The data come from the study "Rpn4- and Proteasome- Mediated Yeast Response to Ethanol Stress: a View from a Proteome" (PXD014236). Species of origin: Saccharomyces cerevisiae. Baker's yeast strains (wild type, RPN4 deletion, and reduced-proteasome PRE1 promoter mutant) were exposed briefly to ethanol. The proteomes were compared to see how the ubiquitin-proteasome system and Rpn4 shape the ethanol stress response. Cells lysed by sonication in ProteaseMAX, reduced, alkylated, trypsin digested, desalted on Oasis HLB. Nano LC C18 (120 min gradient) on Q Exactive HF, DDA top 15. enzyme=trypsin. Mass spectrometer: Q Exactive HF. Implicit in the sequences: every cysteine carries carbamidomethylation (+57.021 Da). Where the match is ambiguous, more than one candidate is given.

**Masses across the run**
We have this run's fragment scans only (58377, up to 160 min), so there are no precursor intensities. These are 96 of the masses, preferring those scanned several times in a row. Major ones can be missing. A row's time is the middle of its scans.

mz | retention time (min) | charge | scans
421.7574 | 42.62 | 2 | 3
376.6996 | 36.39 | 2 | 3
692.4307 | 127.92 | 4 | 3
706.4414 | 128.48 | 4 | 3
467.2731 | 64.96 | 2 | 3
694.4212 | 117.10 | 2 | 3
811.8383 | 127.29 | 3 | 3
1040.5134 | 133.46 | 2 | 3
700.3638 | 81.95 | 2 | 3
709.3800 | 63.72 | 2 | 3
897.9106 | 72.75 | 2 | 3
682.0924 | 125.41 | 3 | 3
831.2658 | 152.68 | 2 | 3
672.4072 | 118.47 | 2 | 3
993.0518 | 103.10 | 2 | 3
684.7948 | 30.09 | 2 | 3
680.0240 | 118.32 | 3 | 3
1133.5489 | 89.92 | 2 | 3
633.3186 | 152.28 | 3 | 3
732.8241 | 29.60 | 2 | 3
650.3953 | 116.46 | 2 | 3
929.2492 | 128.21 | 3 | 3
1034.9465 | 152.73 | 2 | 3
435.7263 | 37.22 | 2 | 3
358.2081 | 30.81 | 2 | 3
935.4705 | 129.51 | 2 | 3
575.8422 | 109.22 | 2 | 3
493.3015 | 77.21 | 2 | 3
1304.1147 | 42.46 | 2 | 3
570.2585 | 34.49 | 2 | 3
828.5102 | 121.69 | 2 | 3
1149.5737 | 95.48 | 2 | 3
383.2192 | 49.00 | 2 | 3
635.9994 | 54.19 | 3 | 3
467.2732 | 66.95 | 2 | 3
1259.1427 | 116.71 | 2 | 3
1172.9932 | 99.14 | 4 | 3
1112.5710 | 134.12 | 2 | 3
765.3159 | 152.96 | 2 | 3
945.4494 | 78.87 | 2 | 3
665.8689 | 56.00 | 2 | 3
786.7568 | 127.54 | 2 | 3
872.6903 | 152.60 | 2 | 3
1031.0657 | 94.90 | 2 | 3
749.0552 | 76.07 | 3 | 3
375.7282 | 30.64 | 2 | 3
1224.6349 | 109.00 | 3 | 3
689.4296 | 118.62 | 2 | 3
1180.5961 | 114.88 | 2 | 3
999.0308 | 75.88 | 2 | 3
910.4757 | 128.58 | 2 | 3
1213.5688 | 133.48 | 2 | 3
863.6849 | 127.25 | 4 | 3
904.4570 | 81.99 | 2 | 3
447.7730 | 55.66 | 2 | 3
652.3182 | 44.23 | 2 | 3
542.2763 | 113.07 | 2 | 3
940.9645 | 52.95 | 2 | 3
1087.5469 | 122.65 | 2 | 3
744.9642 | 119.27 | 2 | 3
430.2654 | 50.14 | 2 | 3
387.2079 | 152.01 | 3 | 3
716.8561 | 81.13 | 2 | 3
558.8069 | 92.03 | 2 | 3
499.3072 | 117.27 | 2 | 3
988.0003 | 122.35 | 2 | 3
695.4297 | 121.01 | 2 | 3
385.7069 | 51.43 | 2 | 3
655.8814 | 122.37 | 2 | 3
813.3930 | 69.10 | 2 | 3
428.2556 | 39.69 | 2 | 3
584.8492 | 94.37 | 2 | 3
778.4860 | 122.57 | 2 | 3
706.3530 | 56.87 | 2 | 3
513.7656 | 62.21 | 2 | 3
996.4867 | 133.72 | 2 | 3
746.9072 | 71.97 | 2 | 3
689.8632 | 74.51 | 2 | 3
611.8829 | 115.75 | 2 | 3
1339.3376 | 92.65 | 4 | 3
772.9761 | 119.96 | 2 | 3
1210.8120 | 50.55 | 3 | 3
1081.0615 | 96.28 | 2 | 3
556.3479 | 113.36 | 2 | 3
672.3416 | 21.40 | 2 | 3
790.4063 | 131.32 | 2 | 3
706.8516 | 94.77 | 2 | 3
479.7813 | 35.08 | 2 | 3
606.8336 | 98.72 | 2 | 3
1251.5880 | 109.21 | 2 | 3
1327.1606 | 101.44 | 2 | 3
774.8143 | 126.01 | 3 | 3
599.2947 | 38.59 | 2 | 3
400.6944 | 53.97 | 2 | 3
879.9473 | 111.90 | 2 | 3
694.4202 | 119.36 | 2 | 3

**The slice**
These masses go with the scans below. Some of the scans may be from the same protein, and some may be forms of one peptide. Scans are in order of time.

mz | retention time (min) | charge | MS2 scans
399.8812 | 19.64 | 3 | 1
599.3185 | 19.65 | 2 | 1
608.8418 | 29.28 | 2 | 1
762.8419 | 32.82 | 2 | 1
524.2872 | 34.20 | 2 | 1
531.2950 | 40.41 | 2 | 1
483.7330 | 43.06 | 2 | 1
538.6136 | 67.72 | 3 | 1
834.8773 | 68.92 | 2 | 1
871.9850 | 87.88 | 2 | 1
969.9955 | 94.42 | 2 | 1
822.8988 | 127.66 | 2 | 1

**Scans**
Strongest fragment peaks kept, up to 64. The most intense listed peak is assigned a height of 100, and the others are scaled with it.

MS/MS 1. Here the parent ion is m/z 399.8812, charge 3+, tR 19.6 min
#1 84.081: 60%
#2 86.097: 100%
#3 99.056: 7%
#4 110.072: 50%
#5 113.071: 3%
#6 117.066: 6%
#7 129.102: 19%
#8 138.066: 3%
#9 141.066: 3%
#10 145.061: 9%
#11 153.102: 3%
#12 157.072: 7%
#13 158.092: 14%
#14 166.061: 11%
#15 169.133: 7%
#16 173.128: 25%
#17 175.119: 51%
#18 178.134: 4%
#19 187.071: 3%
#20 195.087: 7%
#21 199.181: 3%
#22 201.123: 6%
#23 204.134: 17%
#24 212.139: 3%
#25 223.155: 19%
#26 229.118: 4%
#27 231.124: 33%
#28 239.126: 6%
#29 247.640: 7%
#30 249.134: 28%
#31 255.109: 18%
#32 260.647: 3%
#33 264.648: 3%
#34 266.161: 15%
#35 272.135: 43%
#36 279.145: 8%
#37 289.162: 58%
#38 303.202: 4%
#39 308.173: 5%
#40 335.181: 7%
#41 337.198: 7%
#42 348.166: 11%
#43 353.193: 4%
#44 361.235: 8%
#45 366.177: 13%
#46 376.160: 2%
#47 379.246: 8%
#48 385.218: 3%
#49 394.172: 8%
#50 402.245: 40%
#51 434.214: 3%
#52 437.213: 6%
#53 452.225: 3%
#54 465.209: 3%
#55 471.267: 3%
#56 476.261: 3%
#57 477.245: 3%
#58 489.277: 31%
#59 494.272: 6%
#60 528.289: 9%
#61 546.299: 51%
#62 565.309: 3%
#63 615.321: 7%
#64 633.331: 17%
Potential peptides:
* KHIDASGSINR - 0.99
Protein: Small ribosomal subunit protein eS19A (RPS19A, P07280) (or a close relative)
Peak annotations: 86.097 -> L/I immonium | 84.081 -> K-NH3 immonium | 289.162 -> y2 | 175.119 -> y1 | 546.299 -> y5 | 110.072 -> H immonium | 272.135 -> y2-NH3 | 402.245 -> y3 | 489.277 -> y4 | 249.134 -> b2-NH3 | 173.128 -> int(SI-CO) | 633.331 -> y6 | 266.161 -> b2 | 158.092 -> y1-NH3 | 366.177 -> int(HID) | 528.289 -> y5-H2O | 145.061 -> int(SG) | 361.235 -> b3-H2O | 379.246 -> b3 | 615.321 -> y6-H2O | 247.640 -> b4 2+ | 239.126 -> b4-NH3 2+ | 437.213 -> int(HIDA) | 117.066 -> int(SG-CO) | 494.272 -> b4 | 201.123 -> int(SI) | 229.118 -> int(ID) | 565.309 -> b5 | 477.245 -> b4-NH3 | 264.648 -> y5-H2O 2+ | 187.071 -> int(DA) | 385.218 -> y3-NH3 | 476.261 -> b4-H2O | 471.267 -> y4-H2O

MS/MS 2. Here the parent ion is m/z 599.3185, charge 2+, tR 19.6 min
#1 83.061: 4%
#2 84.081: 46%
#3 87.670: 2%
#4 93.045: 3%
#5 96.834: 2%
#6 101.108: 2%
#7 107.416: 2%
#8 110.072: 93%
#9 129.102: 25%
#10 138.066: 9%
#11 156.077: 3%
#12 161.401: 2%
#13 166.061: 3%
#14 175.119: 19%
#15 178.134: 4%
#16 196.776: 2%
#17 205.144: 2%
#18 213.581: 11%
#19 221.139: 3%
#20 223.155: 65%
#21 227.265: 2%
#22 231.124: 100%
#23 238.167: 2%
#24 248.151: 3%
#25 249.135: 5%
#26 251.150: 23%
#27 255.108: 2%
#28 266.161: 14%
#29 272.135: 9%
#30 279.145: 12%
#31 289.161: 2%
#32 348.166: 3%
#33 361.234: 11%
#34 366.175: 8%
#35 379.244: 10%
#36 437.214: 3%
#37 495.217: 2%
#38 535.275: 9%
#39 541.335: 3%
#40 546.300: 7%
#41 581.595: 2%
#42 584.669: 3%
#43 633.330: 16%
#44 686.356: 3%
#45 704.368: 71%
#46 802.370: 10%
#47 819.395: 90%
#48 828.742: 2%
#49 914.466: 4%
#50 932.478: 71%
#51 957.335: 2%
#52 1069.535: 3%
The same neutral mass as scan 1, at another charge and at about the same time. The peaks in common include that scan's b2, b3, y1, y2, y5 and y6.
Potential peptides:
* KHIDASGSINR - 0.99
Protein: Small ribosomal subunit protein eS19A (RPS19A, P07280) (or a close relative)
Peak annotations: 110.072 -> H immonium | 819.395 -> y8 | 932.478 -> y9 | 704.368 -> y7 | 223.155 -> int(HI-CO) | 84.081 -> K-NH3 immonium | 251.150 -> int(HI) | 175.119 -> y1 | 633.330 -> y6 | 266.161 -> b2 | 361.234 -> b3-H2O | 379.244 -> b3 | 802.370 -> y8-NH3 | 272.135 -> y2-NH3 | 535.275 -> y10 2+ | 366.175 -> int(HID) | 546.300 -> y5 | 249.135 -> b2-NH3 | 914.466 -> y9-H2O | 1069.535 -> y10 | 437.214 -> int(HIDA) | 686.356 -> y7-H2O | 248.151 -> b2-H2O | 289.161 -> y2 | 238.167 -> a2 | 101.108 -> a1

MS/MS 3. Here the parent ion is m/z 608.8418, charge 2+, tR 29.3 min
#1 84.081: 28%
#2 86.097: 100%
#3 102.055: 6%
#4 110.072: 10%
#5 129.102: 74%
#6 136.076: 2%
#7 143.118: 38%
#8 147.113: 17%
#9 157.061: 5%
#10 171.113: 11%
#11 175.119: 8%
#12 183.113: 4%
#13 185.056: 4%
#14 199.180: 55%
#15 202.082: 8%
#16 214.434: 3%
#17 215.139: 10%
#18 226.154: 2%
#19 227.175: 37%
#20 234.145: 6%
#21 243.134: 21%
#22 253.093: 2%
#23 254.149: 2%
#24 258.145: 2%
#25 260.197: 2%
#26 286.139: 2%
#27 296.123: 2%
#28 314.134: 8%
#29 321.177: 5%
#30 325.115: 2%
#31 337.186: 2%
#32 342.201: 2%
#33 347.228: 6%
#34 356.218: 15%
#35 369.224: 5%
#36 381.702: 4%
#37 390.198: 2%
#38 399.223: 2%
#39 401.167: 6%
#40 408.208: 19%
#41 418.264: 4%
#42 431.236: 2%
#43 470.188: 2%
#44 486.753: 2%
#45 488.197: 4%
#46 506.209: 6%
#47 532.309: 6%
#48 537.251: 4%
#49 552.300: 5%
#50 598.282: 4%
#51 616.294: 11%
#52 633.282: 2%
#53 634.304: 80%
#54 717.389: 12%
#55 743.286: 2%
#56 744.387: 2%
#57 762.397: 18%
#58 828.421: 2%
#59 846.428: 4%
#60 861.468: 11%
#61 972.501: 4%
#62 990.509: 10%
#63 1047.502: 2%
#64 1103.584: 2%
Potential peptides:
* ILEVKPESSSK - 0.99
Protein: Ubiquitin fusion degradation protein 1 (UFD1, P53044)
Peak annotations: 86.097 -> L/I immonium | 634.304 -> y6 | 129.102 -> y1-H2O | 199.180 -> a2 | 227.175 -> b2 | 84.081 -> K-NH3 immonium | 243.134 -> int(LE) | 408.208 -> y4 | 762.397 -> y7 | 147.113 -> y1 | 356.218 -> b3 | 616.294 -> y6-H2O | 861.468 -> y8 | 215.139 -> int(LE-CO) | 990.509 -> y9 | 314.134 -> int(PES) | 234.145 -> y2 | 401.167 -> int(PESS) | 102.055 -> E immonium | 321.177 -> y3 | 552.300 -> y10 2+ | 537.251 -> y5 | 972.501 -> y9-H2O | 488.197 -> int(PESSS) | 381.702 -> y7 2+ | 486.753 -> y9-H2O 2+ | 744.387 -> y7-H2O | 342.201 -> int(LEV) | 431.236 -> y8 2+ | 1103.584 -> y10 | 390.198 -> y4-H2O | 296.123 -> int(PES-H2O) | 226.154 -> int(KP)

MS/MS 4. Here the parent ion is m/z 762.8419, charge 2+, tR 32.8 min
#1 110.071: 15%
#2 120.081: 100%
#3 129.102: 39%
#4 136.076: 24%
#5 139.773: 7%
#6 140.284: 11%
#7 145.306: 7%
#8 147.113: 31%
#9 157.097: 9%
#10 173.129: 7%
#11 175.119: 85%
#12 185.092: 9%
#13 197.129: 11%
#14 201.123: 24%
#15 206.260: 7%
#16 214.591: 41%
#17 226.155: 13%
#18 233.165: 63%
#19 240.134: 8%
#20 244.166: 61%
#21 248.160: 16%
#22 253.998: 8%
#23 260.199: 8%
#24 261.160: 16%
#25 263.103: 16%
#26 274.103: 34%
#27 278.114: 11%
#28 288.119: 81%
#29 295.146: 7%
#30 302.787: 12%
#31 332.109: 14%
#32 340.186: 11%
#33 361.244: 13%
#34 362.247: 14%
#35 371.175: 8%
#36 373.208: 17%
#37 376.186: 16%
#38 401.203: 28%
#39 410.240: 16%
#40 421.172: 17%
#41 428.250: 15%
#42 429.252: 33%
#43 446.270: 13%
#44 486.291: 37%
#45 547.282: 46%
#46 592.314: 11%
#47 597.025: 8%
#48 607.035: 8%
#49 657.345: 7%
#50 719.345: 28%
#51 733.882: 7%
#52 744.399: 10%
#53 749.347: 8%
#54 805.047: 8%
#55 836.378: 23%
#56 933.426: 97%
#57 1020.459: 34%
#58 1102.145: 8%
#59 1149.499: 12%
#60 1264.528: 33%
Potential peptides:
* LFDESPSSDKEDR - 0.99
Protein: tRNA (cytidine(32)/guanosine(34)-2'-O)-methyltransferase (TRM7, P38238)
Peak annotations: 120.081 -> F immonium | 933.426 -> y8 | 175.119 -> y1 | 233.165 -> a2 | 547.282 -> y4 | 1020.459 -> y9 | 1264.528 -> y11 | 836.378 -> y7 | 376.186 -> b3 | 261.160 -> b2 | 332.109 -> int(DES) | 1149.499 -> y10 | 749.347 -> y6

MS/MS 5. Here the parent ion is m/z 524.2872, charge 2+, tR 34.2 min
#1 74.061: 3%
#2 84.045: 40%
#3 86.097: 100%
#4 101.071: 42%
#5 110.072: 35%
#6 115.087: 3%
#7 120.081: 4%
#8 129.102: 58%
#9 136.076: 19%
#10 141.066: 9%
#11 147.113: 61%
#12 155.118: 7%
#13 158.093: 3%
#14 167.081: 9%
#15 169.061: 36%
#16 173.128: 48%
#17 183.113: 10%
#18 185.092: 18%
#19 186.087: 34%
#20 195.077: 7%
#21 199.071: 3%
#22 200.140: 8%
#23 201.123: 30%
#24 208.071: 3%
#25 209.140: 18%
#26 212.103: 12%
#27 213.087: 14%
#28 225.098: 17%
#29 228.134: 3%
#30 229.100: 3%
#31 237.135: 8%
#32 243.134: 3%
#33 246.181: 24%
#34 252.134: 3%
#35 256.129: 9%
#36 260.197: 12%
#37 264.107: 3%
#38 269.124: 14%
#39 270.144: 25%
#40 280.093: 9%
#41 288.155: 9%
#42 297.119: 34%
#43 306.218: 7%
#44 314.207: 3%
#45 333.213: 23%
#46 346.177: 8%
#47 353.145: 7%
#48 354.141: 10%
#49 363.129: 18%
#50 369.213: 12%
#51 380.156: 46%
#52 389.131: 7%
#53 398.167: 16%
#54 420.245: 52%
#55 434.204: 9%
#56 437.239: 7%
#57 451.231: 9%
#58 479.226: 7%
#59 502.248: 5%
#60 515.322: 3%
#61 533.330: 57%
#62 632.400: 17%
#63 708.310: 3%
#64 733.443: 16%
Potential peptides:
* EGQTVISSVK - 0.99
Protein: Importin subunit beta-3 (PSE1, P32337)
Peak annotations: 86.097 -> L/I immonium | 147.113 -> y1 | 129.102 -> y1-H2O | 533.330 -> y5 | 420.245 -> y4 | 101.071 -> Q immonium | 84.045 -> E-H2O immonium | 169.061 -> b2-H2O | 297.119 -> b3-H2O | 270.144 -> int(ISS-H2O) | 246.181 -> y2 | 333.213 -> y3 | 632.400 -> y6 | 733.443 -> y7 | 398.167 -> b4-H2O | 288.155 -> int(ISS) | 74.061 -> T immonium | 314.207 -> int(TVI) | 515.322 -> y5-H2O

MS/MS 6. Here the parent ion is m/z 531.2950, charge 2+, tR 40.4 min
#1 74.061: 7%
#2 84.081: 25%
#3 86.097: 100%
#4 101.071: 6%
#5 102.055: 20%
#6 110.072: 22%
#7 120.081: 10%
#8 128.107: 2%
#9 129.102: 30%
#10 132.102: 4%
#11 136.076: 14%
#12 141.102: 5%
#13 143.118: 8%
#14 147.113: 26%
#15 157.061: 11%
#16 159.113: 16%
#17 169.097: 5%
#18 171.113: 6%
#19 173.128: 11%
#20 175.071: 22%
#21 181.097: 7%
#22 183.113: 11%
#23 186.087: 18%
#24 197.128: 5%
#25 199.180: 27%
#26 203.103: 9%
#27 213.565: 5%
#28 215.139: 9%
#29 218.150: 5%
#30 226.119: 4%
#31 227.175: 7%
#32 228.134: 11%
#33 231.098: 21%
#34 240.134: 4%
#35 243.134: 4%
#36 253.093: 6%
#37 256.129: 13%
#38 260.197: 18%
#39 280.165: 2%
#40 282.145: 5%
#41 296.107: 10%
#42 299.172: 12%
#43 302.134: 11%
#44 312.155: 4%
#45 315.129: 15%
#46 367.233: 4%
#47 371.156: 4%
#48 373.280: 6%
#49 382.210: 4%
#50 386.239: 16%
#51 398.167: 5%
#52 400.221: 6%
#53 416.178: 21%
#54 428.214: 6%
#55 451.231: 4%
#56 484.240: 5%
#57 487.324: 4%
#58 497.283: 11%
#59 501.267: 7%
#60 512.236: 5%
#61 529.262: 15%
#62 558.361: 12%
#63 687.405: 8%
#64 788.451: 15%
Potential peptides:
* EGQTVISSIK - 0.40
Protein: a variant or close relative of Importin subunit beta-3 (PSE1, P32337), if the peptide is right
Peak annotations: 86.097 -> L/I immonium | 129.102 -> y1-H2O | 147.113 -> y1 | 84.081 -> K-NH3 immonium | 416.178 -> b4 | 102.055 -> a1 | 260.197 -> y2 | 315.129 -> b3 | 74.061 -> T immonium | 101.071 -> Q immonium | 398.167 -> b4-H2O

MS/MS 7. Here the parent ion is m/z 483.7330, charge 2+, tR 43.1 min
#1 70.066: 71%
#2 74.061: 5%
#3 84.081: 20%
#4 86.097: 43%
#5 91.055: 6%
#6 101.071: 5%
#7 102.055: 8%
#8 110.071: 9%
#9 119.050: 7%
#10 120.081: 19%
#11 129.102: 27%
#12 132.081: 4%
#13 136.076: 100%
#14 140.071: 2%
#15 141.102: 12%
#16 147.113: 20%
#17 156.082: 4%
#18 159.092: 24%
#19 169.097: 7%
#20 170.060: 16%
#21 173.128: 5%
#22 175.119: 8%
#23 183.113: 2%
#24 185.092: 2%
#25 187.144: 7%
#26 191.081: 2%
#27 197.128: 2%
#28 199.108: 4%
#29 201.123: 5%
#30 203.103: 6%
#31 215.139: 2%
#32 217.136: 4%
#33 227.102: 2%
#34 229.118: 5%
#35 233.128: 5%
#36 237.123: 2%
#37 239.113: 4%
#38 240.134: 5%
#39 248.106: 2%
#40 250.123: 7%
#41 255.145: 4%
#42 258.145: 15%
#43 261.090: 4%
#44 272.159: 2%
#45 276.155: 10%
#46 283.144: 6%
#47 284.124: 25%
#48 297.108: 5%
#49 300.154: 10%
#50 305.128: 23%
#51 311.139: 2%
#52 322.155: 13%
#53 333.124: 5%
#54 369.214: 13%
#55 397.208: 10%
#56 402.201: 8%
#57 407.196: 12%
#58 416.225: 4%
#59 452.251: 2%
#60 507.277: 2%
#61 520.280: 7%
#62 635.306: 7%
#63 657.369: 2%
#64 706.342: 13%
Potential peptides:
* YPADIMEK - 0.99
Protein: Importin subunit beta-3 (PSE1, P32337)
Peak annotations: 136.076 -> Y immonium | 70.066 -> P immonium | 86.097 -> L/I immonium | 129.102 -> y1-H2O | 284.124 -> int(PAD) | 84.081 -> K-NH3 immonium | 147.113 -> y1 | 258.145 -> y2-H2O | 706.342 -> y6 | 407.196 -> y3 | 141.102 -> int(PA-CO) | 276.155 -> y2 | 397.208 -> int(PADI) | 300.154 -> int(ADI) | 402.201 -> y7 2+ | 102.055 -> E immonium | 169.097 -> int(PA) | 520.280 -> y4 | 635.306 -> y5 | 233.128 -> a2 | 201.123 -> int(DI-CO) | 229.118 -> int(DI) | 261.090 -> int(ME)

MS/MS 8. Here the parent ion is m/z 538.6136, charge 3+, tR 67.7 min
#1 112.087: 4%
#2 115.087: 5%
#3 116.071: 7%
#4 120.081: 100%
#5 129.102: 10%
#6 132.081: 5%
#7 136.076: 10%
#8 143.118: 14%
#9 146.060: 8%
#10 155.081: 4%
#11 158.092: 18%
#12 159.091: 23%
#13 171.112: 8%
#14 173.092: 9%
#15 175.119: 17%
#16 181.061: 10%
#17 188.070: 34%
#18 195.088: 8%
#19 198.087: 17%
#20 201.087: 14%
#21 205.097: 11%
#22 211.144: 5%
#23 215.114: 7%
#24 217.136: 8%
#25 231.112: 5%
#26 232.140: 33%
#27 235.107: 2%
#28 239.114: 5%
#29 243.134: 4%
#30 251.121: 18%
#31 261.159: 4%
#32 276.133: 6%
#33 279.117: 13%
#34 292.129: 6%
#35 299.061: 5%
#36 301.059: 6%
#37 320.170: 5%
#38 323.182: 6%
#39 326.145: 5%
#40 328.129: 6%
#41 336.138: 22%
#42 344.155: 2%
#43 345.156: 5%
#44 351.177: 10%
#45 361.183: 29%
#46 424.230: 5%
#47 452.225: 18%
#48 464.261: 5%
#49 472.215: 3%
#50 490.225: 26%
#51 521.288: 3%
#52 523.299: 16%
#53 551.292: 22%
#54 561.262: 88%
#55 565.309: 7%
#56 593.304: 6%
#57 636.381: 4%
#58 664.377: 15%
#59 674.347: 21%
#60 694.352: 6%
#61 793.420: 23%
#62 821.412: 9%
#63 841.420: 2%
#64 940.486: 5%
Potential peptides:
* VTHGGVLEFIAEEGR - 0.99
Protein: Ubiquitin fusion degradation protein 1 (UFD1, P53044)
Peak annotations: 120.081 -> F immonium | 561.262 -> y5 | 232.140 -> y2 | 361.183 -> y3 | 490.225 -> y4 | 793.420 -> b8 | 551.292 -> b6 | 674.347 -> y6 | 158.092 -> y1-NH3 | 452.225 -> b5 | 175.119 -> y1 | 523.299 -> a6 | 664.377 -> b7 | 201.087 -> int(AE) | 351.177 -> int(HGGV) | 821.412 -> y7 | 173.092 -> int(AE-CO) | 195.088 -> int(HG) | 215.114 -> y2-NH3 | 940.486 -> b9 | 320.170 -> b3-H2O | 424.230 -> a5 | 239.114 -> int(TH) | 243.134 -> int(LE) | 636.381 -> a7 | 261.159 -> int(FI) | 112.087 -> R-NH3 immonium | 472.215 -> y4-H2O | 344.155 -> y3-NH3

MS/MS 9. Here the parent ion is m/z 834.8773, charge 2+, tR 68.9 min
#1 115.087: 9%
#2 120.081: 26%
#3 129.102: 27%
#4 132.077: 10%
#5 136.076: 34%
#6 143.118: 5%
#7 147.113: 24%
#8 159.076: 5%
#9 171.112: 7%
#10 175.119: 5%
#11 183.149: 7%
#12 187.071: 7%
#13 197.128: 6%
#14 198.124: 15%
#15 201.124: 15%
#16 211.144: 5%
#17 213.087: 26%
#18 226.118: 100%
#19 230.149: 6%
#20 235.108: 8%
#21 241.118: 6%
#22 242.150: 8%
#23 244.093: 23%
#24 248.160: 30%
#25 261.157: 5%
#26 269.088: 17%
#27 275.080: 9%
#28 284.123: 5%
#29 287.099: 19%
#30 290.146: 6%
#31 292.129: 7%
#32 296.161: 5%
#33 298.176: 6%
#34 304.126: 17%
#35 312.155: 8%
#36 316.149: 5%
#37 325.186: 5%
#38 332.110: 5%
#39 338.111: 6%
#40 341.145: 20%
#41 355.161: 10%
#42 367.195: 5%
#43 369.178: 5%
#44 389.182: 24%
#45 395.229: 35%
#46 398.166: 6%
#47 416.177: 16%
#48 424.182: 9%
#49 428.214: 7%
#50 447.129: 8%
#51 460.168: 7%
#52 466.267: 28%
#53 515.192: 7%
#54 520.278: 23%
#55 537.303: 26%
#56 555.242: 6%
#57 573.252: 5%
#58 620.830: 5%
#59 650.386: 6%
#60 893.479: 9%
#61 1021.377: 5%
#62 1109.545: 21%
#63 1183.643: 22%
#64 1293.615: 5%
Potential peptides:
* GDNCLSEDQLAAFTK - 0.99
Protein: Importin subunit beta-3 (PSE1, P32337)
Peak annotations: 395.229 -> y3 | 248.160 -> y2 | 466.267 -> y4 | 129.102 -> y1-H2O | 120.081 -> F immonium | 537.303 -> y5 | 147.113 -> y1 | 520.278 -> y5-NH3 | 1109.545 -> y10 | 287.099 -> b3 | 269.088 -> b3-H2O | 893.479 -> y8 | 447.129 -> b4 | 428.214 -> int(DQLA) | 460.168 -> int(SEDQ) | 650.386 -> y6 | 230.149 -> y2-H2O | 332.110 -> int(SED)

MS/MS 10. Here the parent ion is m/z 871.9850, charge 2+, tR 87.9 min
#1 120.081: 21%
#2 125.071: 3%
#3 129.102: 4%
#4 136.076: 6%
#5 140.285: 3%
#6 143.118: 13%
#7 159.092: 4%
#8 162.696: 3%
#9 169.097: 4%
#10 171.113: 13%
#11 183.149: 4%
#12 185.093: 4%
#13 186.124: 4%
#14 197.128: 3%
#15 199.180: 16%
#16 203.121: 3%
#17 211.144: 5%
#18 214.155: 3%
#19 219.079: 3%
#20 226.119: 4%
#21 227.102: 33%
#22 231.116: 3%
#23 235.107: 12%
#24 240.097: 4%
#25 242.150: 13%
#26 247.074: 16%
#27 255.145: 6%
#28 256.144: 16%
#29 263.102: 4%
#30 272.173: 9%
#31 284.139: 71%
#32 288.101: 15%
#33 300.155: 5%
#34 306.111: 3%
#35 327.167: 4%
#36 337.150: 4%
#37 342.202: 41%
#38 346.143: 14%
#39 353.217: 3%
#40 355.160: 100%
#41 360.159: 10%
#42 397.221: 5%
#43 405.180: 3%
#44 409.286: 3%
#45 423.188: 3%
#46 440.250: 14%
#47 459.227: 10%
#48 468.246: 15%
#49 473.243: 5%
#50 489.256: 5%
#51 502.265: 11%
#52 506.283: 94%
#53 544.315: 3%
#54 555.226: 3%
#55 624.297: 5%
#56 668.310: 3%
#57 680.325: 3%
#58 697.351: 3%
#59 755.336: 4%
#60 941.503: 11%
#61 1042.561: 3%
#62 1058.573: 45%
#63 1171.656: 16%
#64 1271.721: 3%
Potential peptides:
* ILDMVIPLINDPHPR - 0.90
Protein: Importin subunit beta-3 (PSE1, P32337)
Peak annotations: 506.283 -> y4 | 1058.573 -> y9 | 342.202 -> b3 | 1171.656 -> y10 | 199.180 -> a2 | 346.143 -> int(DMV) | 459.227 -> int(LDMV) | 360.159 -> int(LDM) | 272.173 -> y2 | 255.145 -> y2-NH3 | 489.256 -> y4-NH3 | 473.243 -> b4

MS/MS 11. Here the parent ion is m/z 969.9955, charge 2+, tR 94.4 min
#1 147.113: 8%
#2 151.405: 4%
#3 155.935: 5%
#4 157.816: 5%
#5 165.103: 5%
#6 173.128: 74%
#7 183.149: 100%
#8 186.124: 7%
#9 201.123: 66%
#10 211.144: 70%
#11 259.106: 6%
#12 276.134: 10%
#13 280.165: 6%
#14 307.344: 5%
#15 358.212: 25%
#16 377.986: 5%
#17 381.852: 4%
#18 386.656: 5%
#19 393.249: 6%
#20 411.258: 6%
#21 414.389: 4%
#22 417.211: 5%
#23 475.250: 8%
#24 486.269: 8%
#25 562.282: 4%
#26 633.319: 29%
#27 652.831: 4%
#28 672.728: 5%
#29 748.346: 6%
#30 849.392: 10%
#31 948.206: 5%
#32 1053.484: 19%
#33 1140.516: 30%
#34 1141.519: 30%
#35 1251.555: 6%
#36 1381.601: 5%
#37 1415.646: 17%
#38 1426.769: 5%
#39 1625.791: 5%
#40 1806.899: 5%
Potential peptides:
* SILPIFQSGFTDASDNVK - 0.99
Protein: Importin subunit beta-3 (PSE1, P32337)
Peak annotations: 183.149 -> int(LP-CO) | 173.128 -> a2 | 211.144 -> int(LP) | 201.123 -> b2 | 1141.519 -> y11 isotope | 1140.516 -> y11 | 633.319 -> y6 | 358.212 -> int(PIF) | 1053.484 -> y10 | 1415.646 -> y13 | 849.392 -> y8 | 276.134 -> int(FQ) | 486.269 -> int(PIFQ) | 147.113 -> y1 | 475.250 -> y4 | 748.346 -> y7 | 411.258 -> b4 | 1251.555 -> y12-NH3 | 393.249 -> b4-H2O | 1625.791 -> y15 | 562.282 -> y5

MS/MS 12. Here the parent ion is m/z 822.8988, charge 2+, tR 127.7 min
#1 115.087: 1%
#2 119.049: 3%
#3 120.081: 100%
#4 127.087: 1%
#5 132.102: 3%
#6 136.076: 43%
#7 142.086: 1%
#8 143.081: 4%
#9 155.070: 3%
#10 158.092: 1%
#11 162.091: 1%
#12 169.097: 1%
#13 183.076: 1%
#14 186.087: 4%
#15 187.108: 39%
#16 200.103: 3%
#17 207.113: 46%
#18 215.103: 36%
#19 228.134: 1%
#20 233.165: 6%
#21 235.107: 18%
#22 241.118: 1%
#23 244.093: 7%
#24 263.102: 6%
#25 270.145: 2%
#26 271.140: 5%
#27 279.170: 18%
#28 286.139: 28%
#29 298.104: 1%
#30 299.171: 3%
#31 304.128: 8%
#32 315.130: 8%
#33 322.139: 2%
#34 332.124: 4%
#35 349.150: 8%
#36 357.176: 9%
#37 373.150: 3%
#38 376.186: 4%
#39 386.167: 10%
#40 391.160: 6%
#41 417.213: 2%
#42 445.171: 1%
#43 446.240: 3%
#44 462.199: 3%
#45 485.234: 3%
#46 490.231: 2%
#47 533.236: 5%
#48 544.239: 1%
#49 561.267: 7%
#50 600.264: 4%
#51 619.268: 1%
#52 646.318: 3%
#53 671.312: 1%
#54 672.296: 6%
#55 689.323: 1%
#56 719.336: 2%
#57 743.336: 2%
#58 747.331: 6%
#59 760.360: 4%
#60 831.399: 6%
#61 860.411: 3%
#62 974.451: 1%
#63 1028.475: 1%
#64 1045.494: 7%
Potential peptides:
* DVAAQDFINAYASFL - 0.99
Protein: Small ribosomal subunit protein eS19A (RPS19A, P07280) (or a close relative)
Peak annotations: 120.081 -> F immonium | 207.113 -> int(AY-CO) | 136.076 -> Y immonium | 187.108 -> a2 | 215.103 -> b2 | 286.139 -> b3 | 235.107 -> int(AY) | 279.170 -> y2 | 386.167 -> int(AAQD) | 357.176 -> b4 | 315.130 -> int(AQD) | 304.128 -> int(YAS-H2O) | 349.150 -> int(NAY) | 244.093 -> int(QD) | 1045.494 -> b10 | 391.160 -> int(QDF) | 263.102 -> int(DF) | 747.331 -> b7 | 271.140 -> int(AAQ) | 186.087 -> int(NA) | 143.081 -> int(AA) | 376.186 -> int(DFI) | 600.264 -> b6 | 860.411 -> b8 | 132.102 -> y1 | 200.103 -> int(AQ) | 299.171 -> int(INA) | 446.240 -> int(FINA) | 462.199 -> int(AQDF) | 485.234 -> b5 | 490.231 -> int(DFIN) | 719.336 -> a7 | 322.139 -> int(YAS) | 158.092 -> int(NA-CO) | 228.134 -> int(IN) | 974.451 -> b9 | 115.087 -> int(AA-CO) | 1028.475 -> b10-NH3

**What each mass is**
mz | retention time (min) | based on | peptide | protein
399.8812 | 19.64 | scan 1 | KHIDASGSINR | RPS19A (or a close relative)
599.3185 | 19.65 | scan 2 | KHIDASGSINR | RPS19A (or a close relative)
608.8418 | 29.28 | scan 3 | ILEVKPESSSK | UFD1
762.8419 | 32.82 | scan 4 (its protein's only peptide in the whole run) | LFDESPSSDKEDR | TRM7 (rests on one peptide)
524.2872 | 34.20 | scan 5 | EGQTVISSVK | PSE1
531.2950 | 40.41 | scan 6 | EGQTVISSIK (only a guess) | a variant or close relative of PSE1, if the peptide is right
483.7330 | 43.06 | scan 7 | YPADIMEK | PSE1
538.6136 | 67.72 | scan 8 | VTHGGVLEFIAEEGR | UFD1
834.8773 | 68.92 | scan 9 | GDNCLSEDQLAAFTK | PSE1
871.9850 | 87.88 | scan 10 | ILDMVIPLINDPHPR | PSE1
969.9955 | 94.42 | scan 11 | SILPIFQSGFTDASDNVK | PSE1
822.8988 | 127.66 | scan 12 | DVAAQDFINAYASFL | RPS19A (or a close relative)

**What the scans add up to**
- Scans 1, 2 and 12: 2 peptides of Small ribosomal subunit protein eS19A (RPS19A, P07280). These scans cover residues 8-22 and 92-102 of its 144 residues. Each could also come from a close relative.
- Scans 3 and 8: 2 peptides of Ubiquitin fusion degradation protein 1 (UFD1, P53044). These scans cover residues 79-93 and 173-183 of its 361 residues.
- Scans 5, 7, 9, 10 and 11: 5 peptides of Importin subunit beta-3 (PSE1, P32337). These scans cover residues 177-194, 409-423, 782-796, 1049-1058 and 1076-1083 of its 1089 residues. Scan 6 may belong here too.